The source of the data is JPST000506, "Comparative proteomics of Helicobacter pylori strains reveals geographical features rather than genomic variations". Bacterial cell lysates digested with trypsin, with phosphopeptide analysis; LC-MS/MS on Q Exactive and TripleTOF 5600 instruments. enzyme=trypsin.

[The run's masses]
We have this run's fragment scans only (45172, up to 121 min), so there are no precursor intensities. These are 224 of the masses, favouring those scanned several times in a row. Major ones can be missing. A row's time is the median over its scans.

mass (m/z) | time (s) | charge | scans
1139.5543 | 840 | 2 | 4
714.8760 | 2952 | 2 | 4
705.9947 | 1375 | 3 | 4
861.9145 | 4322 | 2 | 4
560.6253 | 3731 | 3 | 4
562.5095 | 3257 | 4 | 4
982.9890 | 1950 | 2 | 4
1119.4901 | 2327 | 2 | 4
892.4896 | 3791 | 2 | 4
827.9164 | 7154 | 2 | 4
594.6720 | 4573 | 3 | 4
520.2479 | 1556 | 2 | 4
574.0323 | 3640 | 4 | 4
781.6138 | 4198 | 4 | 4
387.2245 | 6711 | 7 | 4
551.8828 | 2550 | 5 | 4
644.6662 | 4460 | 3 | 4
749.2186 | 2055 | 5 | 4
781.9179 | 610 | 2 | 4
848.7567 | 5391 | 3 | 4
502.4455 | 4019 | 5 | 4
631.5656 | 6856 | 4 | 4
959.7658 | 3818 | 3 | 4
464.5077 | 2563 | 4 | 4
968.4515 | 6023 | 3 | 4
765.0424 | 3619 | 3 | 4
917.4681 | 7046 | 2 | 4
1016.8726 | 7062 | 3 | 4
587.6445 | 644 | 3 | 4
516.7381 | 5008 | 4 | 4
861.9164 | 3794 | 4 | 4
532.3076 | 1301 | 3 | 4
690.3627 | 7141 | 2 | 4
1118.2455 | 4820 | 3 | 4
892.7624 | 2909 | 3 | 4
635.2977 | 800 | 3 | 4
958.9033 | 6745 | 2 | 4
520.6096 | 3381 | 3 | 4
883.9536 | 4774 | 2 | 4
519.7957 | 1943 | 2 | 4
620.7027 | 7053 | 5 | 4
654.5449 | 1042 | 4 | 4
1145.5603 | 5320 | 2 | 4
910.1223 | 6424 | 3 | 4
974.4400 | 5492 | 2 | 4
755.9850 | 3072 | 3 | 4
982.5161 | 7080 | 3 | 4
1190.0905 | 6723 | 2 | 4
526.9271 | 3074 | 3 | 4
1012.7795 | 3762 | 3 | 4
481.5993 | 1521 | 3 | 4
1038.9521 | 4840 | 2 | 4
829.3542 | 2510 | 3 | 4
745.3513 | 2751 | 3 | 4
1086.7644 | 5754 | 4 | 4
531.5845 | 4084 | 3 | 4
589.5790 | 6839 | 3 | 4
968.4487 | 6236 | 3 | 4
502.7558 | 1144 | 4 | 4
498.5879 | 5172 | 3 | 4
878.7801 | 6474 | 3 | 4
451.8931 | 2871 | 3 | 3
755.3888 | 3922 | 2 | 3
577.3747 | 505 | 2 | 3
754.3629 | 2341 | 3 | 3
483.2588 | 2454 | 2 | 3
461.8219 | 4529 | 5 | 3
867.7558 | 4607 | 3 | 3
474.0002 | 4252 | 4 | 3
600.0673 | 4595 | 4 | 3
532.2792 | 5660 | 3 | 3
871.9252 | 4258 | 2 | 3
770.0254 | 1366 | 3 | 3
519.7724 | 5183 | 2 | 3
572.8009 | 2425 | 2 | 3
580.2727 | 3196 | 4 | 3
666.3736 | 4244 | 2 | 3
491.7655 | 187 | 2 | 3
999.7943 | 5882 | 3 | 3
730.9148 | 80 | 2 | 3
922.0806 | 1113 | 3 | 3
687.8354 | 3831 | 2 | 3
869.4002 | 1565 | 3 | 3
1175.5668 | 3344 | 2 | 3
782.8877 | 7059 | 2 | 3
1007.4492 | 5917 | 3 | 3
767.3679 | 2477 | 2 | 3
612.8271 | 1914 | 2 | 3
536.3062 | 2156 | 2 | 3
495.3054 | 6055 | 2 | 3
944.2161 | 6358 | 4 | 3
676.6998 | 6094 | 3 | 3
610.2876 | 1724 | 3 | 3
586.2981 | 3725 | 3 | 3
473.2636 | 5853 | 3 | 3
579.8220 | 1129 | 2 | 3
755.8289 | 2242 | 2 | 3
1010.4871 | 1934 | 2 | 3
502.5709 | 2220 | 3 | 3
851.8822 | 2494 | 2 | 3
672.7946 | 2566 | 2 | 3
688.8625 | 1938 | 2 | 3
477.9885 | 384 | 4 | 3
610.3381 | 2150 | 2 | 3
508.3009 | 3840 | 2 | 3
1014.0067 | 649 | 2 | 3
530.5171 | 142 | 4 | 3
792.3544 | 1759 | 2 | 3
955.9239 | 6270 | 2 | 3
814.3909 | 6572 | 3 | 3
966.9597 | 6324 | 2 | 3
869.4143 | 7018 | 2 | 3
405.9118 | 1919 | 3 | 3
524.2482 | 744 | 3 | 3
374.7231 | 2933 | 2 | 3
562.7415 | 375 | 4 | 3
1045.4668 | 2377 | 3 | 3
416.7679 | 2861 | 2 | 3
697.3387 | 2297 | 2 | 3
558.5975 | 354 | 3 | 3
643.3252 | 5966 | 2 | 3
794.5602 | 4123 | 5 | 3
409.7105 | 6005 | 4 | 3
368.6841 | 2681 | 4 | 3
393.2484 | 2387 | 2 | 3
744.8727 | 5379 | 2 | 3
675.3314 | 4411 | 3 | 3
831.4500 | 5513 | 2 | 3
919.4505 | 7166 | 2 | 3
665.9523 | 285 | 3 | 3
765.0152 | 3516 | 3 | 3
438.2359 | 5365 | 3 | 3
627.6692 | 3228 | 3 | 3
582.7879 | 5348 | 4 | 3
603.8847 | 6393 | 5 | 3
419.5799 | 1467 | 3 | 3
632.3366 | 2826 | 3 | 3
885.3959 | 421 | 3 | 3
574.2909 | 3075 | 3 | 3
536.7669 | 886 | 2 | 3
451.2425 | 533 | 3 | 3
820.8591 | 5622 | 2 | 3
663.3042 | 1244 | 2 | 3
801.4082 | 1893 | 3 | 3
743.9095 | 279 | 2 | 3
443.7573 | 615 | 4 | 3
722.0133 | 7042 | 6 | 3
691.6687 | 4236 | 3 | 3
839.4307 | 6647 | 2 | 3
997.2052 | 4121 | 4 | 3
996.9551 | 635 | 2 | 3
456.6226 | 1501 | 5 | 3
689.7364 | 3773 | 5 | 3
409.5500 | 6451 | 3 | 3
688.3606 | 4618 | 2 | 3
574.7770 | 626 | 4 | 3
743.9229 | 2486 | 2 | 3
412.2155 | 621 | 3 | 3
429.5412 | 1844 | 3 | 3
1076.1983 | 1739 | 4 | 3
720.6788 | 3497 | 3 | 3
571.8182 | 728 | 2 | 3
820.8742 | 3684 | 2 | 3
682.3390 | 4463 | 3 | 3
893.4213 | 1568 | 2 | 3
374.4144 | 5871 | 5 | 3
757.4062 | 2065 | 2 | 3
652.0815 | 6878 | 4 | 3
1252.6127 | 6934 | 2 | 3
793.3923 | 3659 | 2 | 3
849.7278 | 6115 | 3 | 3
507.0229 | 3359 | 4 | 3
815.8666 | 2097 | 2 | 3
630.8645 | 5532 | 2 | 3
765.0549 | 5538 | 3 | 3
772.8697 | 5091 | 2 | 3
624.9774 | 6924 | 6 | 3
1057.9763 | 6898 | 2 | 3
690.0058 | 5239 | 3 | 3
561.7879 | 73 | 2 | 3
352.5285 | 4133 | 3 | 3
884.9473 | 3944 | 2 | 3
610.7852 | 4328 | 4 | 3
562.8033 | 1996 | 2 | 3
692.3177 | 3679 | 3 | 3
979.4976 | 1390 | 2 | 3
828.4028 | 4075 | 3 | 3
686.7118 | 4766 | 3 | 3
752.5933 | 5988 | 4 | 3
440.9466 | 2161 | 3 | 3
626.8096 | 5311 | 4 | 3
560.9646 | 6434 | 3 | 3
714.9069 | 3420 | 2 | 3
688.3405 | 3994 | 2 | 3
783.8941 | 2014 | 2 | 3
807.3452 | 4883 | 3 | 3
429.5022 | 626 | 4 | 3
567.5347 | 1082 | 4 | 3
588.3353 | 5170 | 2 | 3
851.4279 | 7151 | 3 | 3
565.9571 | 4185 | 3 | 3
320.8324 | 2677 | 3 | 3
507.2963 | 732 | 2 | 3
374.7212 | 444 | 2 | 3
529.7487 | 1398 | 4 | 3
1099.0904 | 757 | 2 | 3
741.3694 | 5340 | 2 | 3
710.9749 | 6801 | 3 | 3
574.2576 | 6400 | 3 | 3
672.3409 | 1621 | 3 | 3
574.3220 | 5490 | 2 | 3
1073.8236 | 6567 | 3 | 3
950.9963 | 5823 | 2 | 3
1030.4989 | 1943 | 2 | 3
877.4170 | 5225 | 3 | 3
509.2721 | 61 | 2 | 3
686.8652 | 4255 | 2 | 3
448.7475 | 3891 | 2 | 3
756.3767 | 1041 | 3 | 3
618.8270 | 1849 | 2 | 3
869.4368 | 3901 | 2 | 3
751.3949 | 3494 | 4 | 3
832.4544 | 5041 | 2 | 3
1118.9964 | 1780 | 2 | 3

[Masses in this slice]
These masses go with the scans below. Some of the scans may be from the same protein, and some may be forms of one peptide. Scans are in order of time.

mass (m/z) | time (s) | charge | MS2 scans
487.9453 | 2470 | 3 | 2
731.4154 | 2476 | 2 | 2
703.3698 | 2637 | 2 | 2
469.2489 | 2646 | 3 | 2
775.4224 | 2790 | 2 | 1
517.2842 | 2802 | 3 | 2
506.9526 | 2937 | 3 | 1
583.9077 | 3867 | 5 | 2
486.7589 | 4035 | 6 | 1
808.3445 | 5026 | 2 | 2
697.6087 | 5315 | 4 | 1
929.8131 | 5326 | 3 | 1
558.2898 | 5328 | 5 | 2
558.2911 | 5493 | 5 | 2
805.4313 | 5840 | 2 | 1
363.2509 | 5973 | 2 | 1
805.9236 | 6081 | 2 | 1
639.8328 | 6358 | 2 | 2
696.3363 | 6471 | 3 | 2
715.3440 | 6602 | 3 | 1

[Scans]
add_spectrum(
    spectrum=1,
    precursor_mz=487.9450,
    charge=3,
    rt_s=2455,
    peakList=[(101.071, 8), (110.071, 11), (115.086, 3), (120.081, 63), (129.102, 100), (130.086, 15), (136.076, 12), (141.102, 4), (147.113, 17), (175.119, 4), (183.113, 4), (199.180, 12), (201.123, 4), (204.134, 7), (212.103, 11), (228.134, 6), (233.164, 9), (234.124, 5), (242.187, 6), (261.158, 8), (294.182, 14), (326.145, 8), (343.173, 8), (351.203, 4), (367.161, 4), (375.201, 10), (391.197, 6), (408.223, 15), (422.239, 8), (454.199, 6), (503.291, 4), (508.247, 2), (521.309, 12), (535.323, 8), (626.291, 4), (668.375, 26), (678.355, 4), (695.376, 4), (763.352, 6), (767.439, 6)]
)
Annotated peaks: y1 (147.113), y2 (294.182), y3 (408.223), y4 (521.309), y4(2+) (261.158), y5 (668.375), y6 (767.439), y9(3+) (375.201), b2 (242.187), b6 (695.376), y1-H2O (129.102), y1-NH3 (130.086), y3-NH3 (391.197), b6-NH3 (678.355), int. PN (212.103), int. QV (228.134), int. PNN (326.145), imm(Q) (101.071), imm(F) (120.081)
Peptide call: LKPNNQVFLNFK
Confidence in the match: 99%
Protein: Malate:quinone oxidoreductase (mqo, O24913)

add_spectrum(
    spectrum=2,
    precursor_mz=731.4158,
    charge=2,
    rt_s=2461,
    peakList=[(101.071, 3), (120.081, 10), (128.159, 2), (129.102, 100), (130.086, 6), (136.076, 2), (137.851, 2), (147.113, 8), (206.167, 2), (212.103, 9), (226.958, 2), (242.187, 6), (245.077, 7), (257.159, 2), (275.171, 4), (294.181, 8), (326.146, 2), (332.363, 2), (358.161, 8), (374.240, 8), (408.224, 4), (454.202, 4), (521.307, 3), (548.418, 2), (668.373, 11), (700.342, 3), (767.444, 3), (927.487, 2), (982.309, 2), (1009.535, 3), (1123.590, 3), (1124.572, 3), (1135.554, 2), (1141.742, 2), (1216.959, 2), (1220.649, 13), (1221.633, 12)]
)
Same neutral mass as scan 1, at another charge and at about the same time. Recurring here: that scan's b2, y1, y2, y3, y4, y5 and y6.
Annotated peaks: y1 (147.113), y2 (294.181), y3 (408.224), y4 (521.307), y5 (668.373), y6 (767.444), y8 (1009.535), y9 (1123.590), y10 (1220.649), b2 (242.187), y1-H2O (129.102), y1-NH3 (130.086), int. PNN (326.146), int. PNNQ (454.202), int. PNNQVF (700.342), imm(Q) (101.071), imm(F) (120.081)
Peptide call: LKPNNQVFLNFK
Confidence in the match: 99%
Protein: Malate:quinone oxidoreductase (mqo, O24913)

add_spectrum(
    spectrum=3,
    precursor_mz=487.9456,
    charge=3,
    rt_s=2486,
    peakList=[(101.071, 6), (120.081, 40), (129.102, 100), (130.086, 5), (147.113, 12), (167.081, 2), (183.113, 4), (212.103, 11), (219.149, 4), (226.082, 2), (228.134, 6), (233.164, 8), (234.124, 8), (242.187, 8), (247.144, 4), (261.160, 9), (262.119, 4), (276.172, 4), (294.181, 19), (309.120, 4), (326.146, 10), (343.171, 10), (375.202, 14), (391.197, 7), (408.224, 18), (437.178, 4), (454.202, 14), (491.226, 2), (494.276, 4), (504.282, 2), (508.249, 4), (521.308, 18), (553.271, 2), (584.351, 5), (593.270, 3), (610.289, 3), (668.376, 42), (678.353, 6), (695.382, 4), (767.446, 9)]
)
Same precursor as scan 1. The peaks in common include that scan's y1, y2, y3, y4, y4(2+), y5, y6 and y9(3+).
Annotated peaks: y1 (147.113), y2 (294.181), y3 (408.224), y4 (521.308), y4(2+) (261.160), y5 (668.376), y6 (767.446), y9(3+) (375.202), b2 (242.187), b6 (695.382), y1-H2O (129.102), y1-NH3 (130.086), y2-H2O (276.172), y3-NH3 (391.197), y4-NH3 (504.282), b6-NH3 (678.353), int. PN (212.103), int. VF-CO (219.149), int. QV (228.134), int. NF-CO (234.124), int. VF (247.144), int. NF (262.119), int. PNN (326.146), int. PNNQ (454.202), int. PNNQV (553.271), imm(Q) (101.071), imm(F) (120.081)
Peptide call: LKPNNQVFLNFK
Confidence in the match: 99%
Protein: Malate:quinone oxidoreductase (mqo, O24913)

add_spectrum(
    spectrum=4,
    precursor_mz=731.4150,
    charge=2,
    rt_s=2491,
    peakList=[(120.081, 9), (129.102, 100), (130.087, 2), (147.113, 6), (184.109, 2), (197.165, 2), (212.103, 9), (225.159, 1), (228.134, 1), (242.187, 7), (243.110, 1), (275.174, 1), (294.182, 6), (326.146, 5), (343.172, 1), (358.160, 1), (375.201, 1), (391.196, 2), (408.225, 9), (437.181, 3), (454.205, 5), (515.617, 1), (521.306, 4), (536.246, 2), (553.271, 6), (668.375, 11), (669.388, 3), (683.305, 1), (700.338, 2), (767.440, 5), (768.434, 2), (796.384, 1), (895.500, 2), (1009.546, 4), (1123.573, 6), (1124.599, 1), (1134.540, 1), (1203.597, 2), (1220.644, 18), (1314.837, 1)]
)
The same neutral mass as scan 3, in a different charge state and at about the same time. The peaks in common include scan 3's b2, y1, y2, y3, y4, y5 and y6.
Annotated peaks: y1 (147.113), y2 (294.182), y3 (408.225), y4 (521.306), y5 (668.375), y6 (767.440), y7 (895.500), y8 (1009.546), y9 (1123.573), y10 (1220.644), b2 (242.187), y1-H2O (129.102), y1-NH3 (130.087), y3-NH3 (391.196), y10-NH3 (1203.597), b2-NH3 (225.159), int. PNN (326.146), int. QVF (375.201), int. PNNQ (454.205), int. PNNQV (553.271), int. PNNQVF (700.338), imm(F) (120.081)
Peptide call: LKPNNQVFLNFK
Confidence in the match: 99%
Protein: Malate:quinone oxidoreductase (mqo, O24913)

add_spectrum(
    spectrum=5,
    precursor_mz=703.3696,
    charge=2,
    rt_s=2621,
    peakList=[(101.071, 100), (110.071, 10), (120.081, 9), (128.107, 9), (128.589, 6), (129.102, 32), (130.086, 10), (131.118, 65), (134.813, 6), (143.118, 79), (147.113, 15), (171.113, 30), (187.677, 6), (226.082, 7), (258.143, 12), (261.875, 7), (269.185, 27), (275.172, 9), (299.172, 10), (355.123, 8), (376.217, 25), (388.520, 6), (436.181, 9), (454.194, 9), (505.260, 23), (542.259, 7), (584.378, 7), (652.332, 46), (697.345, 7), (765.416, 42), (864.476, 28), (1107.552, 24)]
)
Annotated peaks: y1 (147.113), y2 (275.172), y3 (376.217), y4 (505.260), y5 (652.332), y6 (765.416), y7 (864.476), y9 (1107.552), b2 (171.113), b3 (299.172), b5 (542.259), y1-H2O (129.102), y1-NH3 (130.086), y2-NH3 (258.143), a2 (143.118), imm(Q) (101.071), imm(F) (120.081)
Peptide call: GLQNEVIFETQK
Confidence in the match: 99%
Protein: Malate:quinone oxidoreductase (mqo, O24913)

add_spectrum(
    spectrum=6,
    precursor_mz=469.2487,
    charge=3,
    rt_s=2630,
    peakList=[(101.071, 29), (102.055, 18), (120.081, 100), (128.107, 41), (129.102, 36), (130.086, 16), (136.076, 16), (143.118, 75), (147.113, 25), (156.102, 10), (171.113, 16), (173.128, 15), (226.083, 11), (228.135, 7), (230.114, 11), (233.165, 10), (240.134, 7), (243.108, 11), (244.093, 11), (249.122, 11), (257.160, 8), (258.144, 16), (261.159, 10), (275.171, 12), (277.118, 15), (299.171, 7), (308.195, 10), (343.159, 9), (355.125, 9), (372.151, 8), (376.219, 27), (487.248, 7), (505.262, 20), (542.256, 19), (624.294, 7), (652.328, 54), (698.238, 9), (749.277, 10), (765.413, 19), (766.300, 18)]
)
Same neutral mass as scan 5, at another charge and at about the same time. Shared peaks include that scan's b3, b5, y1, y2, y3, y4, y5 and y6.
Annotated peaks: y1 (147.113), y2 (275.171), y3 (376.219), y4 (505.262), y5 (652.328), y6 (765.413), b2 (171.113), b3 (299.171), b5 (542.256), y1-H2O (129.102), y1-NH3 (130.086), y2-H2O (257.160), y2-NH3 (258.144), y4-H2O (487.248), b6-NH3 (624.294), a2 (143.118), int. NE-H2O (226.083), int. TQ (230.114), int. IF-CO (233.165), int. QN (243.108), int. NE (244.093), int. FE-CO (249.122), int. IF (261.159), int. FE (277.118), int. NEV (343.159), int. QNE (372.151), imm(Q) (101.071), imm(E) (102.055), imm(F) (120.081)
Peptide call: GLQNEVIFETQK
Confidence in the match: 99%
Protein: Malate:quinone oxidoreductase (mqo, O24913)

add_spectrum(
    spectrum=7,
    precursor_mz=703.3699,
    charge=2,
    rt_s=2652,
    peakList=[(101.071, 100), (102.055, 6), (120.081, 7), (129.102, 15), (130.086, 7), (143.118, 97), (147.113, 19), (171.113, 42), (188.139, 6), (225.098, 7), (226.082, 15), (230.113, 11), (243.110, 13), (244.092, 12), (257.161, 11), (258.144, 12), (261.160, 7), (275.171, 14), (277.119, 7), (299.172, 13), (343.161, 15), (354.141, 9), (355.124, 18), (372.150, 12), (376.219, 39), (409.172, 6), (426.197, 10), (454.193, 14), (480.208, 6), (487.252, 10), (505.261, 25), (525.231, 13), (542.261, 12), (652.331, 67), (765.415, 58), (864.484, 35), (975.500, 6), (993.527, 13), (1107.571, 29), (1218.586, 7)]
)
The same precursor as scan 5. The peaks in common include that scan's y1, y2, y3, y4, y5, y6, y7 and y9.
Annotated peaks: y1 (147.113), y2 (275.171), y3 (376.219), y4 (505.261), y5 (652.331), y6 (765.415), y7 (864.484), y8 (993.527), y9 (1107.571), b2 (171.113), b3 (299.172), b5 (542.261), y1-H2O (129.102), y1-NH3 (130.086), y2-H2O (257.161), y2-NH3 (258.144), y4-H2O (487.252), b5-NH3 (525.231), a2 (143.118), int. NE-H2O (226.082), int. TQ (230.113), int. QN (243.110), int. NE (244.092), int. IF (261.160), int. FE (277.119), int. NEV (343.161), int. QNE-H2O (354.141), int. QNE (372.150), imm(Q) (101.071), imm(E) (102.055), imm(F) (120.081)
Peptide call: GLQNEVIFETQK
Confidence in the match: 99%
Protein: Malate:quinone oxidoreductase (mqo, O24913)

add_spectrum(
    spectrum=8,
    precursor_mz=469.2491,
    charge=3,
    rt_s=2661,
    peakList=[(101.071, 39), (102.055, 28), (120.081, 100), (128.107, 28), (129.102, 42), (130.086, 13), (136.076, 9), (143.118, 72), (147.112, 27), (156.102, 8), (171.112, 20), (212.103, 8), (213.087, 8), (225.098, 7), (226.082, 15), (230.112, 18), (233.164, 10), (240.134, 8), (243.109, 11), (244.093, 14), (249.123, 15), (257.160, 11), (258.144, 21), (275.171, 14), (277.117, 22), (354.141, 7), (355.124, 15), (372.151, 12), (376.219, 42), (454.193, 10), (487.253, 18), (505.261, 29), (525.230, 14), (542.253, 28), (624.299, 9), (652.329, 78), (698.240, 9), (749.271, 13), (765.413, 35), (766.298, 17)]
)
Same neutral mass as scan 7, in a different charge state and at about the same time. The peaks in common include scan 7's b2, b5, y1, y2, y3, y4, y5 and y6.
Annotated peaks: y1 (147.112), y2 (275.171), y3 (376.219), y4 (505.261), y5 (652.329), y6 (765.413), b2 (171.112), b5 (542.253), y1-H2O (129.102), y1-NH3 (130.086), y2-H2O (257.160), y2-NH3 (258.144), y4-H2O (487.253), b5-NH3 (525.230), b6-NH3 (624.299), a2 (143.118), int. TQ-H2O (212.103), int. NE-H2O (226.082), int. TQ (230.112), int. QN (243.109), int. NE (244.093), int. FE-CO (249.123), int. FE (277.117), int. QNE-H2O (354.141), int. QNE (372.151), imm(Q) (101.071), imm(E) (102.055), imm(F) (120.081)
Peptide call: GLQNEVIFETQK
Confidence in the match: 99%
Protein: Malate:quinone oxidoreductase (mqo, O24913)

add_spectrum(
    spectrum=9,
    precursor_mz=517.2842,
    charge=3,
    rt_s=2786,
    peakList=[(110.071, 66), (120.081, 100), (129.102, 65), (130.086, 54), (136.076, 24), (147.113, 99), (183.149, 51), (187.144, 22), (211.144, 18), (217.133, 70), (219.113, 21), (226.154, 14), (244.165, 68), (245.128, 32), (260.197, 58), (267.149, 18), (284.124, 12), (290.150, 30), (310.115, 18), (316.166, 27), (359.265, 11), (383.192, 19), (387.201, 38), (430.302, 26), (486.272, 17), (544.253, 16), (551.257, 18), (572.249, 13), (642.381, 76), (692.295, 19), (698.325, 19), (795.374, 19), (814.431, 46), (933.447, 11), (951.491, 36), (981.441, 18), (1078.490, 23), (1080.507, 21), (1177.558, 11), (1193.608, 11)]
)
Annotated peaks: y1 (147.113), y2 (260.197), y3 (359.265), y4 (430.302), y6 (642.381), y8 (814.431), y9 (951.491), b2 (211.144), y1-H2O (129.102), y1-NH3 (130.086), a2 (183.149), int. PF-CO (217.133), int. FA (219.113), int. PF (245.128), int. PDA (284.124), int. FAA (290.150), int. HGD (310.115), int. PFA (316.166), int. PDAV (383.192), int. PFAA (387.201), int. PFAAV (486.272), imm(H) (110.071), imm(F) (120.081)
Peptide call: LPFAAVHGDPDAVIK
Confidence in the match: 99%
Protein: Malate:quinone oxidoreductase (mqo, O24913)

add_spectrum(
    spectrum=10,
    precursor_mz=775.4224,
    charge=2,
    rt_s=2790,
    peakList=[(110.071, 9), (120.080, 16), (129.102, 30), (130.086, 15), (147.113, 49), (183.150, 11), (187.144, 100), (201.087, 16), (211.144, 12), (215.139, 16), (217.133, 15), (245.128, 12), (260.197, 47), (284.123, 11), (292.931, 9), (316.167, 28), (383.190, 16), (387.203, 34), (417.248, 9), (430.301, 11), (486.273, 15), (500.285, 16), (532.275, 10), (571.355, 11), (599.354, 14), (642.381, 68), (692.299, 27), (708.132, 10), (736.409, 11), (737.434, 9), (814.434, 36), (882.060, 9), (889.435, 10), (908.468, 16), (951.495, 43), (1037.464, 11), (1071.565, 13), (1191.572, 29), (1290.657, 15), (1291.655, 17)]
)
The same neutral mass as scan 9, at another charge and at about the same time. Shared peaks include that scan's b2, y1, y2, y4, y6, y8 and y9.
Annotated peaks: y1 (147.113), y2 (260.197), y4 (430.301), y6 (642.381), y8 (814.434), y9 (951.495), b2 (211.144), b5 (500.285), b6 (599.354), b7 (736.409), b9 (908.468), b12 (1191.572), b13 (1290.657), y1-H2O (129.102), y1-NH3 (130.086), a2 (183.150), int. PF-CO (217.133), int. PF (245.128), int. PDA (284.123), int. PFA (316.167), int. PDAV (383.190), int. PFAA (387.203), int. PFAAV (486.273), imm(H) (110.071), imm(F) (120.080), b13 13C (1291.655)
Peptide call: LPFAAVHGDPDAVIK
Confidence in the match: 99%
Protein: Malate:quinone oxidoreductase (mqo, O24913)

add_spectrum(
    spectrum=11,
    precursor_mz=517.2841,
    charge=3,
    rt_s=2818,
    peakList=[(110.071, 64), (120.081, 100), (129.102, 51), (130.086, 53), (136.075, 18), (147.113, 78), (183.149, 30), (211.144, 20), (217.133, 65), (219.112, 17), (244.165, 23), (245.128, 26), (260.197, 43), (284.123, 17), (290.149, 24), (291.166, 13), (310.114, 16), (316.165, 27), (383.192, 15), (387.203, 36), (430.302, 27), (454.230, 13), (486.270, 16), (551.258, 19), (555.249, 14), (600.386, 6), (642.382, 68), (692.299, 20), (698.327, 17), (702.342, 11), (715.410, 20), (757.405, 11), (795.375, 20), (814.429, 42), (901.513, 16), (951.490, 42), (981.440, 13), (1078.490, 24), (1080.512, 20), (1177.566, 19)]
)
Same neutral mass as scan 10, in a different charge state and at about the same time. Shared peaks include scan 10's b2, y1, y2, y4, y6, y8 and y9.
Annotated peaks: y1 (147.113), y2 (260.197), y4 (430.302), y6 (642.382), y7 (757.405), y8 (814.429), y9 (951.490), b2 (211.144), y1-H2O (129.102), y1-NH3 (130.086), a2 (183.149), int. PF-CO (217.133), int. FA (219.112), int. PF (245.128), int. PDA (284.123), int. FAA (290.149), int. HGD (310.114), int. PFA (316.165), int. PDAV (383.192), int. PFAA (387.203), int. PFAAV (486.270), imm(H) (110.071), imm(F) (120.081)
Peptide call: LPFAAVHGDPDAVIK
Confidence in the match: 99%
Protein: Malate:quinone oxidoreductase (mqo, O24913)

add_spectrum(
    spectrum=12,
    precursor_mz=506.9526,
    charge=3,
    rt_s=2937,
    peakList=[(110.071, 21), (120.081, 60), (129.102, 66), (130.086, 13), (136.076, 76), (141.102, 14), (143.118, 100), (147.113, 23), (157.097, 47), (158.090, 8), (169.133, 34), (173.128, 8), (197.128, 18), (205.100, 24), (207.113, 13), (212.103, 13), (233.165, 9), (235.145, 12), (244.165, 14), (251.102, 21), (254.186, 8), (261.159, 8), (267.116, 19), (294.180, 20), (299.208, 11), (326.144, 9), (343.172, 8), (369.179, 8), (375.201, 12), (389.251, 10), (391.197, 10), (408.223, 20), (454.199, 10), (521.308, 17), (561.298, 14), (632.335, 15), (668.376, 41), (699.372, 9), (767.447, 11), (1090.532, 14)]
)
Compared with scan 2, the neutral mass is about 57.02 Da heavier. The peaks in common include scan 2's y1, y2, y3, y4, y5 and y6. Moved by the same mass: that scan's b2 to 299.208.
Annotated peaks: y1 (147.113), y2 (294.180), y3 (408.223), y4 (521.308), y4(2+) (261.159), y5 (668.376), y6 (767.447), y9(3+) (375.201), b2 (299.208), y1-H2O (129.102), y1-NH3 (130.086), y3-NH3 (391.197), b2-H2O(2+) (141.102), a1 (143.118), int. PN (212.103), int. PNN (326.144), imm(F) (120.081)
Peptide call: (cam)-LKPNNQVFLNFK
Confidence in the match: 60%
Competing matches: LK(cam)PNNQVFLNFK, 15%
The peaks do not settle the modification site.
Protein: Malate:quinone oxidoreductase (mqo, O24913), if the peptide is right

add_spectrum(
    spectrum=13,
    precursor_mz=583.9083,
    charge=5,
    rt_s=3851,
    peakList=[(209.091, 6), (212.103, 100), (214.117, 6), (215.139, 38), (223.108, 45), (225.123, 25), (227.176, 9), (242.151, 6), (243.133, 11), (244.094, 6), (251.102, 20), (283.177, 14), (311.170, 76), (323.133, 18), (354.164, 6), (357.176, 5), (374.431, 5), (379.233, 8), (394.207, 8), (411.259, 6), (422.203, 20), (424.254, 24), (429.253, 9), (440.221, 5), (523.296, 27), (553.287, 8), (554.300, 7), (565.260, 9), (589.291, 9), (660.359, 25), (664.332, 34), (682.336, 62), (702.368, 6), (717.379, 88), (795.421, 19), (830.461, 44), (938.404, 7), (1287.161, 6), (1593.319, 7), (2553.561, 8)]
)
Annotated peaks: y4 (523.296), y5 (660.359), y6 (717.379), y7 (830.461), b2 (243.133), b6 (682.336), b7 (795.421), b2-H2O (225.123), b3-H2O (354.164), b5-H2O (565.260), b6-H2O (664.332), a2 (215.139), int. PN (212.103), int. NV (214.117), int. IL (227.176), int. LGA (242.151), int. EN (244.094), int. PNV (311.170), int. ENI (357.176), int. PNVI (424.254)
Peptide call: ELEPNVILGAN(deam)GIDRHENIIGHGYRK
Confidence in the match: 80%
Competing matches: ELEPNVILGANGIDRHEN(deam)IIGHGYRK, 5%
Protein: Malate:quinone oxidoreductase (mqo, O24913)

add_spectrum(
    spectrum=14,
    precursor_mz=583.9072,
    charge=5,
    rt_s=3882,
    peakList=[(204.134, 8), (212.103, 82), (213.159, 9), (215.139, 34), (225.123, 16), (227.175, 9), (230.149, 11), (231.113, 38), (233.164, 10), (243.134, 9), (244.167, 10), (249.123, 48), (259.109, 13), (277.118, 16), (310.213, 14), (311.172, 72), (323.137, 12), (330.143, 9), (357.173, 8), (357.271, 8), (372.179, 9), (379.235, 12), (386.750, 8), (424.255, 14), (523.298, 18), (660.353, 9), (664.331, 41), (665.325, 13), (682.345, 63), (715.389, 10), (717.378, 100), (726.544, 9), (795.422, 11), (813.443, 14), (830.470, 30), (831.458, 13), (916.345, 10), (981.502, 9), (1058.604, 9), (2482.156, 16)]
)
Annotated peaks: y4 (523.298), y5 (660.353), y6 (717.378), y7 (830.470), b2 (243.134), b3 (372.179), b6 (682.345), b7 (795.422), y7-NH3 (813.443), b2-H2O (225.123), b6-H2O (664.331), b6-NH3 (665.325), a2 (215.139), int. PN (212.103), int. VI (213.159), int. IL (227.175), int. PNV (311.172), int. ENI (357.173), int. PNVI (424.255)
Peptide call: ELEPNVILGAN(deam)GIDRHENIIGHGYRK
Confidence in the match: 80%
Competing matches: ELEPNVILGANGIDRHEN(deam)IIGHGYRK, 10%
Protein: Malate:quinone oxidoreductase (mqo, O24913)

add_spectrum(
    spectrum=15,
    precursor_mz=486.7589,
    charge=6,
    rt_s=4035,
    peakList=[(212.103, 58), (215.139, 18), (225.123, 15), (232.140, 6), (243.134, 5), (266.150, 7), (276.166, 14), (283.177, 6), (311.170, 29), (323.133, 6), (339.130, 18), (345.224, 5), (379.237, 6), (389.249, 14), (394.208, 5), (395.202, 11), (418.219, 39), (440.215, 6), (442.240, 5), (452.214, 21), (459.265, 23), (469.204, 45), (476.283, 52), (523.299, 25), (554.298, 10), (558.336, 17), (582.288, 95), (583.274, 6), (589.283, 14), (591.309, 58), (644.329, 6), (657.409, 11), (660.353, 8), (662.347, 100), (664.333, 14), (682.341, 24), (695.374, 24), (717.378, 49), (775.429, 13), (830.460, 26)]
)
Annotated peaks: y4 (523.299), y5 (660.353), y6 (717.378), y7 (830.460), y11(2+) (662.347), b2 (243.134), b5 (583.274), b6 (682.341), b2-H2O (225.123), b6-H2O (664.333), a2 (215.139), int. PNV (311.170), int. EPNV (440.215), int. GIDR (442.240)
Peptide call: ELEPNVILGAN(deam)GIDRHENIIGHGYRK
Confidence in the match: 85%
Competing matches: ELEPNVILGANGIDRHEN(deam)IIGHGYRK, 5%
Protein: Malate:quinone oxidoreductase (mqo, O24913)

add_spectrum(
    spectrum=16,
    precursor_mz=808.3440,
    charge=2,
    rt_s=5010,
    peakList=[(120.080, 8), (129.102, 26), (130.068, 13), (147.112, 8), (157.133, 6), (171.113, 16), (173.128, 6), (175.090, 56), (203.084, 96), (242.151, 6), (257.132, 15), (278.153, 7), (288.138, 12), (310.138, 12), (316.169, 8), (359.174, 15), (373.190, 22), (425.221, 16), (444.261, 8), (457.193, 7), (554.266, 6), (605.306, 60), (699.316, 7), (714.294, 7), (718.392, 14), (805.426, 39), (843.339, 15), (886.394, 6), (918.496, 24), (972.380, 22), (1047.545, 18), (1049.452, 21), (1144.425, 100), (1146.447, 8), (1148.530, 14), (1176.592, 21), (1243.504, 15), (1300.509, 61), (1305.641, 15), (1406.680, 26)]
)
Annotated peaks: y1 (147.112), y2 (278.153), y3 (425.221), y4 (554.266), y5 (714.294), y6 (843.339), y7 (972.380), y9 (1144.425), y10 (1243.504), y11 (1300.509), b2 (203.084), b3 (316.169), b4 (373.190), y1-H2O (129.102), a2 (175.090), int. IG (171.113), int. AIG (242.151), imm(F) (120.080)
Peptide call: MAIGVGDEEC(cam)EFMK
Confidence in the match: 99%
Protein: Malate:quinone oxidoreductase (mqo, O24913)
Another precursor seems to contribute: IPTEEELSIPTTMR, 2+, precursor 808.91. Ions: y5 (605.306), b6 (699.316), y6 (718.392), y7 (805.426), y9 (1047.545), y10 (1176.592), y11 (1305.641), y12 (1406.680)

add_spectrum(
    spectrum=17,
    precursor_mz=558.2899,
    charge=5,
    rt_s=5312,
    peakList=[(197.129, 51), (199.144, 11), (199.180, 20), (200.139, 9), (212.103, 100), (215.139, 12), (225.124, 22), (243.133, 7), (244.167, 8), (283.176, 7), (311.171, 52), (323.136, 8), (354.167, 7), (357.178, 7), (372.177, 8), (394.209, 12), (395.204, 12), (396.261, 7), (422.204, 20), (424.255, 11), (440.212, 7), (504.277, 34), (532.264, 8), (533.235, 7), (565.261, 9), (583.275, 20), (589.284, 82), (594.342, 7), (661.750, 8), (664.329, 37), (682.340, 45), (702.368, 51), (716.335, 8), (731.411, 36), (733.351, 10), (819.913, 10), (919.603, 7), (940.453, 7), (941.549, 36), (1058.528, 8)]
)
Compared with scan 15, this peptide measures about 128.10 Da lighter. Shared peaks include that scan's b2, b5 and b6. Moved by the same mass: that scan's y4 to 395.204 (y3 here), y5 to 532.264 (y4 here), y6 to 589.284 (y5 here), y7 to 702.368 (y6 here).
Annotated peaks: y3 (395.204), y4 (532.264), y5 (589.284), y6 (702.368), y9 (1058.528), y17(2+) (940.453), b2 (243.133), b3 (372.177), b5 (583.275), b6 (682.340), b2-H2O (225.124), b3-H2O (354.167), b5-H2O (565.261), b6-H2O (664.329), a2 (215.139), int. PN (212.103), int. PNV (311.171), int. ENI (357.178), int. PNVI (424.255), int. EPNV (440.212)
Peptide call: ELEPNVILGAN(deam)GIDRHENIIGHGYR
Confidence in the match: 80%
Competing matches: ELEPNVILGANGIDRHEN(deam)IIGHGYR, 5%
Protein: Malate:quinone oxidoreductase (mqo, O24913)

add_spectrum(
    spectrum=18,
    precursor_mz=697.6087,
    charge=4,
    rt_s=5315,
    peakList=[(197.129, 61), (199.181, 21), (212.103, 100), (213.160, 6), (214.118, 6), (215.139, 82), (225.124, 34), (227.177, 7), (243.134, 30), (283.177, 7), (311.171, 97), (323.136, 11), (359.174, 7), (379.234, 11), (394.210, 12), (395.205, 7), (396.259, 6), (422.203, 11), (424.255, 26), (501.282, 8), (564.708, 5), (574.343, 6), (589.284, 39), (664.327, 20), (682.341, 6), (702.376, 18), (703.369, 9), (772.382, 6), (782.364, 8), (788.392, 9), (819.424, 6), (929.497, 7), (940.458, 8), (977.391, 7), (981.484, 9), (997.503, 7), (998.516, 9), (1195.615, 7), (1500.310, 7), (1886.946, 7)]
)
Against scan 15, this peptide measures about 128.10 Da lighter. The peaks in common include that scan's b2 and b6. Moved by the same mass: scan 15's y4 to 395.205 (y3 here), y6 to 589.284 (y5 here).
Annotated peaks: y3 (395.205), y5 (589.284), y6 (702.376), y8 (929.497), y17(2+) (940.458), b2 (243.134), b6 (682.341), b2-H2O (225.124), b6-H2O (664.327), a2 (215.139), int. PNV (311.171), int. PNVI (424.255)
Peptide call: ELEPNVILGAN(deam)GIDRHENIIGHGYR
Confidence in the match: 90%
Protein: Malate:quinone oxidoreductase (mqo, O24913)

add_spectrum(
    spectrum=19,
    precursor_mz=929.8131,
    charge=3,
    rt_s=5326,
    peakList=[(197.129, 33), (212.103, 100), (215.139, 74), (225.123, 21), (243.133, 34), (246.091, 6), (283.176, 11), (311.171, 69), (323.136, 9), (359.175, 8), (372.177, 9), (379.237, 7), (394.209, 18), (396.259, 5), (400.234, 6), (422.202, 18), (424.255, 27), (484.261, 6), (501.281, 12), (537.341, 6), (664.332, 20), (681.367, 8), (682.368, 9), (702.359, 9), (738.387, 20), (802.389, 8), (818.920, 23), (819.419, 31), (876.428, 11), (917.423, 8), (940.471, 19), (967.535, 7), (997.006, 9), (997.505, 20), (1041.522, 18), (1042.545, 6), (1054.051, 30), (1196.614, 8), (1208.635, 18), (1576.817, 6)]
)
Annotated peaks: y6 (702.359), y14(2+) (818.920), y15(2+) (876.428), y17(2+) (940.471), y18(2+) (997.006), b2 (243.133), b3 (372.177), b12 (1208.635), y9-NH3 (1041.522), b2-H2O (225.123), b6-H2O (664.332), a2 (215.139), int. PNV (311.171), int. PNVI (424.255), int. PNVIL (537.341), y14(2+) 13C (819.419), y18(2+) 13C (997.505)
Peptide call: ELEPNVILGAN(deam)GIDRHENIIGHGYR
Confidence in the match: 45%
Competing matches: ELEPNVILGANGIDRHEN(deam)IIGHGYR, 20%
The peaks do not settle the modification site.
Protein: Malate:quinone oxidoreductase (mqo, O24913), if the peptide is right

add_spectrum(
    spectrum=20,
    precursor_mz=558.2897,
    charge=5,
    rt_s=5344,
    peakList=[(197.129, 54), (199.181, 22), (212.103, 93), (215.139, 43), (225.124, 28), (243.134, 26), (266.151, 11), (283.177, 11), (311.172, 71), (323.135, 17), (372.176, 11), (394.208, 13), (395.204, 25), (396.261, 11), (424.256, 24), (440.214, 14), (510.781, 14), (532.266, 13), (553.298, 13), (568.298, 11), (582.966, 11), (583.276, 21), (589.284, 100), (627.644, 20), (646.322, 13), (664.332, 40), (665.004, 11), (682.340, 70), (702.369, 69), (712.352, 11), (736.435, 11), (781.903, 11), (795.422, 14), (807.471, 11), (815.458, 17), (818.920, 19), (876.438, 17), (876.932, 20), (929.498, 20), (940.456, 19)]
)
The same neutral mass as scan 18, in a different charge state and at about the same time. Recurring here: that scan's b2, b6, y3, y5, y6, y8 and y17(2+).
Annotated peaks: y3 (395.204), y4 (532.266), y5 (589.284), y6 (702.369), y7 (815.458), y8 (929.498), y14(2+) (818.920), y15(2+) (876.438), y17(2+) (940.456), y18(3+) (665.004), b2 (243.134), b3 (372.176), b5 (583.276), b6 (682.340), b7 (795.422), y13-NH3(2+) (781.903), b2-H2O (225.124), b6-H2O (664.332), a2 (215.139), int. PN (212.103), int. PNV (311.172), int. PNVI (424.256), int. EPNV (440.214), y15(2+) 13C (876.932)
Peptide call: ELEPNVILGAN(deam)GIDRHENIIGHGYR
Confidence in the match: 98%
Protein: Malate:quinone oxidoreductase (mqo, O24913)

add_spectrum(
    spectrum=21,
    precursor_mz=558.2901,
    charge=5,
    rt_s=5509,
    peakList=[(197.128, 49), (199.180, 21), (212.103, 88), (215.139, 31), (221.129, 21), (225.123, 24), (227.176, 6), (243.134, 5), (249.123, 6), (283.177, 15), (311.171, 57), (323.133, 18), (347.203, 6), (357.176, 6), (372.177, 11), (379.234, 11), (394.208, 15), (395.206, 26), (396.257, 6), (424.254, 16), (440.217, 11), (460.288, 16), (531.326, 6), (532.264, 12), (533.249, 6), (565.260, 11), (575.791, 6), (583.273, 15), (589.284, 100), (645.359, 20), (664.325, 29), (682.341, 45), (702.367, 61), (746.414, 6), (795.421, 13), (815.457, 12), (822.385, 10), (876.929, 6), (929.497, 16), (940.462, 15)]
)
Same precursor as scan 20, but 3 min later. Recurring here: scan 20's b7, y3, y4, y5, y6, y7, y8 and y17(2+).
Annotated peaks: y3 (395.206), y4 (532.264), y5 (589.284), y6 (702.367), y7 (815.457), y8 (929.497), y17(2+) (940.462), b2 (243.134), b3 (372.177), b5 (583.273), b6 (682.341), b7 (795.421), b2-H2O (225.123), b5-H2O (565.260), b6-H2O (664.325), a2 (215.139), int. IL-CO (199.180), int. PN (212.103), int. IL (227.176), int. PNV (311.171), int. ENI (357.176), int. PNVI (424.254), int. EPNV (440.217)
Peptide call: ELEPNVILGAN(deam)GIDRHENIIGHGYR
Confidence in the match: 90%
Protein: Malate:quinone oxidoreductase (mqo, O24913)

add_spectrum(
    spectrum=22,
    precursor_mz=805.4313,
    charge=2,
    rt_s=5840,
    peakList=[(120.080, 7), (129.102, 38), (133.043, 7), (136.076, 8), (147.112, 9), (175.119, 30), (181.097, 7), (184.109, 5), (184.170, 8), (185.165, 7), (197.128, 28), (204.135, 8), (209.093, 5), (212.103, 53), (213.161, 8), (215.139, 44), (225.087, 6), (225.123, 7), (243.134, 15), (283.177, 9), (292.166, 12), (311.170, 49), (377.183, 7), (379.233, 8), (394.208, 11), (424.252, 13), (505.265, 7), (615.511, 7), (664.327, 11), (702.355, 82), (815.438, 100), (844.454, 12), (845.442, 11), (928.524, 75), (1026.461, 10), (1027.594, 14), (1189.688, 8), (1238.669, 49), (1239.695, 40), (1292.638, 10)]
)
Annotated peaks: y1 (175.119), y7 (702.355), y8 (815.438), y9 (928.524), y10 (1027.594), b2 (243.134), b2-H2O (225.123), b6-H2O (664.327), a2 (215.139), int. PN-CO (184.109), int. VI-CO (185.165), int. PN (212.103), int. VI (213.161), int. PNV (311.170), int. PNVI (424.252)
Peptide call: ELEPNVILGANGIDR
Confidence in the match: 99%
Protein: Malate:quinone oxidoreductase (mqo, O24913)

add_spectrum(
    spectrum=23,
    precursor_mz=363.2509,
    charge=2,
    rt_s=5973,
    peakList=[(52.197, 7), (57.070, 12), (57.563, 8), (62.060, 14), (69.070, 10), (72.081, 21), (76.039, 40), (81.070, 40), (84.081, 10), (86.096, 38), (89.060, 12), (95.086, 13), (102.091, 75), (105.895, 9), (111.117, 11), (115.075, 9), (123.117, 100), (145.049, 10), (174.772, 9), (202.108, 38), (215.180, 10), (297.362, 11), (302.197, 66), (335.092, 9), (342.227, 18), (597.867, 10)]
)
Annotated peaks: no assignments
Peptide call: unknown

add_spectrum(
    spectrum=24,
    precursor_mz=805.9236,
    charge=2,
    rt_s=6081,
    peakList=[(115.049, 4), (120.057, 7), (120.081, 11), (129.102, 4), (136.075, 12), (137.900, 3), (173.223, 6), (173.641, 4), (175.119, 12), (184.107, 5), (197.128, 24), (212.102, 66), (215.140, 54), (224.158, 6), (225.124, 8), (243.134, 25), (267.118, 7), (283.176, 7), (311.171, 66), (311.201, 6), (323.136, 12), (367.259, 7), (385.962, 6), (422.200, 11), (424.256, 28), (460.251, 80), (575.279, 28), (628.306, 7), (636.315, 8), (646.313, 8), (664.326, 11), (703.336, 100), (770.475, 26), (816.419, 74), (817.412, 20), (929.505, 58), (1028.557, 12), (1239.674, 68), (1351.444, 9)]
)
Relative to scan 22, the neutral mass is about 0.98 Da heavier. Recurring here: that scan's b2 and y1. Shifted by that mass: that scan's y7 to 703.336, y8 to 816.419, y9 to 929.505.
Annotated peaks: y1 (175.119), y4 (460.251), y5 (575.279), y6 (646.313), y7 (703.336), y8 (816.419), y9 (929.505), y12 (1239.674), b2 (243.134), y6-H2O (628.306), b2-H2O (225.124), b6-H2O (664.326), a2 (215.140), int. PN-CO (184.107), int. PN (212.102), int. PNV (311.171), int. PNVI (424.256)
Peptide call: ELEPNVILGAN(deam)GIDR
Confidence in the match: 99%
Protein: Malate:quinone oxidoreductase (mqo, O24913)

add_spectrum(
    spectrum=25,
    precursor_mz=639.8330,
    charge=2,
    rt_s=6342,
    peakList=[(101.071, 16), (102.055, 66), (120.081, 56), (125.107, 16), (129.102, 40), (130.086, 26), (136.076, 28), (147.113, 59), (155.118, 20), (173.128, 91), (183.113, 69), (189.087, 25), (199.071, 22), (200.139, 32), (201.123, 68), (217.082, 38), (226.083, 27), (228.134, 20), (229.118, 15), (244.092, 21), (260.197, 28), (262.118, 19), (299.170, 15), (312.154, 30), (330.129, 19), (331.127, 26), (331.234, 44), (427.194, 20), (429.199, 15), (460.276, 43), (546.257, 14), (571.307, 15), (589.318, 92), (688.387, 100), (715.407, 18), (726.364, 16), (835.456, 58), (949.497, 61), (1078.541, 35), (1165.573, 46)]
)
Annotated peaks: y1 (147.113), y2 (260.197), y3 (331.234), y4 (460.276), y5 (589.318), y6 (688.387), y7 (835.456), y8 (949.497), y9 (1078.541), y10 (1165.573), b2 (201.123), y1-H2O (129.102), y1-NH3 (130.086), y5-H2O (571.307), b2-H2O (183.113), b3-H2O (312.154), a2 (173.128), int. SE-CO (189.087), int. SE-H2O (199.071), int. SE (217.082), int. EN-H2O (226.083), int. VE (229.118), int. EN (244.092), int. NF (262.118), int. EEA (330.129), int. SEN (331.127), int. VEEA (429.199), imm(E) (102.055), imm(F) (120.081)
Peptide call: LSENFVEEALK
Confidence in the match: 99%
Protein: Malate:quinone oxidoreductase (mqo, O24913)

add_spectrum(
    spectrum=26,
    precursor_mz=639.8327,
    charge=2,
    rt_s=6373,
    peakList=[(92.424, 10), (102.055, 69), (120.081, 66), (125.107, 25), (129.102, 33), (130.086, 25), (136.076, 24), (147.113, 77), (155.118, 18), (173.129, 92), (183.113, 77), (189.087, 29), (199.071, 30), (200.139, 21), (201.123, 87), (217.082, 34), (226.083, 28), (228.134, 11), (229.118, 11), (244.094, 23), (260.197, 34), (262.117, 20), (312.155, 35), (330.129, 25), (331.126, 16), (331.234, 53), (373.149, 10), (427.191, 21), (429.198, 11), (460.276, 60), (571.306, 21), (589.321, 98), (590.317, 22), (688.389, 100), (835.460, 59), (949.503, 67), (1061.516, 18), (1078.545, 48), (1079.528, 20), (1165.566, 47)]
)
The same precursor as scan 25. Shared peaks include scan 25's y3, y4, y5, y6, y7, y8, y9 and y10.
Annotated peaks: y1 (147.113), y2 (260.197), y3 (331.234), y4 (460.276), y5 (589.321), y6 (688.389), y7 (835.460), y8 (949.503), y9 (1078.545), y10 (1165.566), b2 (201.123), y1-H2O (129.102), y1-NH3 (130.086), y5-H2O (571.306), y9-NH3 (1061.516), b2-H2O (183.113), b3-H2O (312.155), a2 (173.129), int. SE-CO (189.087), int. SE-H2O (199.071), int. SE (217.082), int. EN-H2O (226.083), int. VE (229.118), int. EN (244.094), int. NF (262.117), int. EEA (330.129), int. SEN (331.126), int. VEEA (429.198), imm(E) (102.055), imm(F) (120.081)
Peptide call: LSENFVEEALK
Confidence in the match: 99%
Protein: Malate:quinone oxidoreductase (mqo, O24913)

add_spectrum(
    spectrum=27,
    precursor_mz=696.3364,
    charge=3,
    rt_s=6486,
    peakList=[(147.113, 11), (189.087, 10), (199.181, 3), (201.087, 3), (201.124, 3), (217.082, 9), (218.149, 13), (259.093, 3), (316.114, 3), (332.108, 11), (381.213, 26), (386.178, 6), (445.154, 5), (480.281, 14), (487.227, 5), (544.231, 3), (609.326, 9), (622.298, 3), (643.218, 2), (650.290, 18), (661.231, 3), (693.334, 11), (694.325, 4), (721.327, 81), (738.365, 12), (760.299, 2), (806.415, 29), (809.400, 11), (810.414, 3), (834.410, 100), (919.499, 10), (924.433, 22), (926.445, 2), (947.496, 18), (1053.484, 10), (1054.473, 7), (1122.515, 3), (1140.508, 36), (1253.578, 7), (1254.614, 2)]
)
Annotated peaks: y1 (147.113), y2 (218.149), y3 (381.213), y4 (480.281), y5 (609.326), y6 (738.365), y7 (809.400), y8 (924.433), y9 (1053.484), y10 (1140.508), y11 (1253.578), b3 (386.178), b4 (487.227), b5 (650.290), b6 (721.327), b7 (834.410), b8 (947.496), y2-NH3 (201.124), a5 (622.298), a6 (693.334), a7 (806.415), a8 (919.499), int. DT-CO (189.087), int. AE (201.087), int. DT (217.082), int. EE (259.093), int. EDA (316.114), int. SED (332.108), int. EDAE (445.154)
Peptide call: RNDTYALISEDAEEVYAK
Confidence in the match: 99%
Protein: a variant or close relative of Malate:quinone oxidoreductase (mqo, O24913)

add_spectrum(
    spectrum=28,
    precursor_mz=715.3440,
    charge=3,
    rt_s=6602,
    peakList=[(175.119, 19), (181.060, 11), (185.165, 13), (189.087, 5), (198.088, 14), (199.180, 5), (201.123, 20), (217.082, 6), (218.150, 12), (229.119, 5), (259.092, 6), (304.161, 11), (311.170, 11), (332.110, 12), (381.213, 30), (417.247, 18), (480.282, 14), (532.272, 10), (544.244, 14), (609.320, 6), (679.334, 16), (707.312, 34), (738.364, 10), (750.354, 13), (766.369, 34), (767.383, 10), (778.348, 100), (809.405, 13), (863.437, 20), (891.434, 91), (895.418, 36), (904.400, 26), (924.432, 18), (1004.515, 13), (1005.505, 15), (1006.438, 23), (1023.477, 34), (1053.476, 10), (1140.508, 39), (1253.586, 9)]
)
Against scan 27, this peptide measures about 57.02 Da heavier. Recurring here: that scan's y4, y5, y6, y7, y8, y9, y10 and y11. Shifted by that mass: that scan's b4 to 544.244, b5 to 707.312, b6 to 778.348, b7 to 891.434, b8 to 1004.515.
Annotated peaks: y2 (218.150), y3 (381.213), y4 (480.282), y5 (609.320), y6 (738.364), y7 (809.405), y8 (924.432), y9 (1053.476), y10 (1140.508), y11 (1253.586), b4 (544.244), b5 (707.312), b6 (778.348), b7 (891.434), b8 (1004.515), y2-NH3 (201.123), a6 (750.354), a7 (863.437), int. DT-CO (189.087), int. DT (217.082), int. EV (229.119), int. EE (259.092), int. SED (332.110)
Peptide call: (cam)-RNDTYALISEDAEEVYAK
Confidence in the match: 60%
Competing matches: RND(cam)TYALISEDAEEVYAK, 15%
The peaks do not settle the modification site.
Protein: a variant or close relative of Malate:quinone oxidoreductase (mqo, O24913), if the peptide is right

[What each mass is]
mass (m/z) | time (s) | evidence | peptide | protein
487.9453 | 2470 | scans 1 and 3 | LKPNNQVFLNFK | mqo
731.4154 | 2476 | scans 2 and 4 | LKPNNQVFLNFK | mqo
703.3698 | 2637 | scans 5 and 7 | GLQNEVIFETQK | mqo
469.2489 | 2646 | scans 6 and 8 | GLQNEVIFETQK | mqo
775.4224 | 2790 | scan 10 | LPFAAVHGDPDAVIK | mqo
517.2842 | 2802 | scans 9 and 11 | LPFAAVHGDPDAVIK | mqo
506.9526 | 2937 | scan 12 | (cam)-LKPNNQVFLNFK (uncertain) | mqo, if the peptide is right
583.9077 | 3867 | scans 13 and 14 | ELEPNVILGAN(deam)GIDRHENIIGHGYRK (uncertain) | mqo
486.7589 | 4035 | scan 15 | ELEPNVILGAN(deam)GIDRHENIIGHGYRK | mqo
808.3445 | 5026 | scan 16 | MAIGVGDEEC(cam)EFMK | mqo
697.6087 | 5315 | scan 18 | ELEPNVILGAN(deam)GIDRHENIIGHGYR | mqo
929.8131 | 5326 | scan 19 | ELEPNVILGAN(deam)GIDRHENIIGHGYR (only a guess) | mqo, if the peptide is right
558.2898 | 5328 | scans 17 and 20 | ELEPNVILGAN(deam)GIDRHENIIGHGYR | mqo
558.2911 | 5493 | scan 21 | ELEPNVILGAN(deam)GIDRHENIIGHGYR | mqo
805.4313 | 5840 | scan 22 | ELEPNVILGANGIDR | mqo
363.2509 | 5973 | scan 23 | unknown | -
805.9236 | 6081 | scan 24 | ELEPNVILGAN(deam)GIDR | mqo
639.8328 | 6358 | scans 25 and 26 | LSENFVEEALK | mqo
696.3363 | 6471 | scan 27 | RNDTYALISEDAEEVYAK | a variant or close relative of mqo
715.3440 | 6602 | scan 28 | (cam)-RNDTYALISEDAEEVYAK (uncertain) | a variant or close relative of mqo, if the peptide is right

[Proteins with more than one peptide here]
- Scans 1, 2, 3, 4, 5, 6, 7, 8, 9, 10, 11, 13, 14, 15, 16, 17, 18, 20, 21, 22, 24, 25, 26 and 27: 9 peptides of Malate:quinone oxidoreductase (mqo, O24913) or of its close relatives. Scans 12, 19 and 28 may belong here too.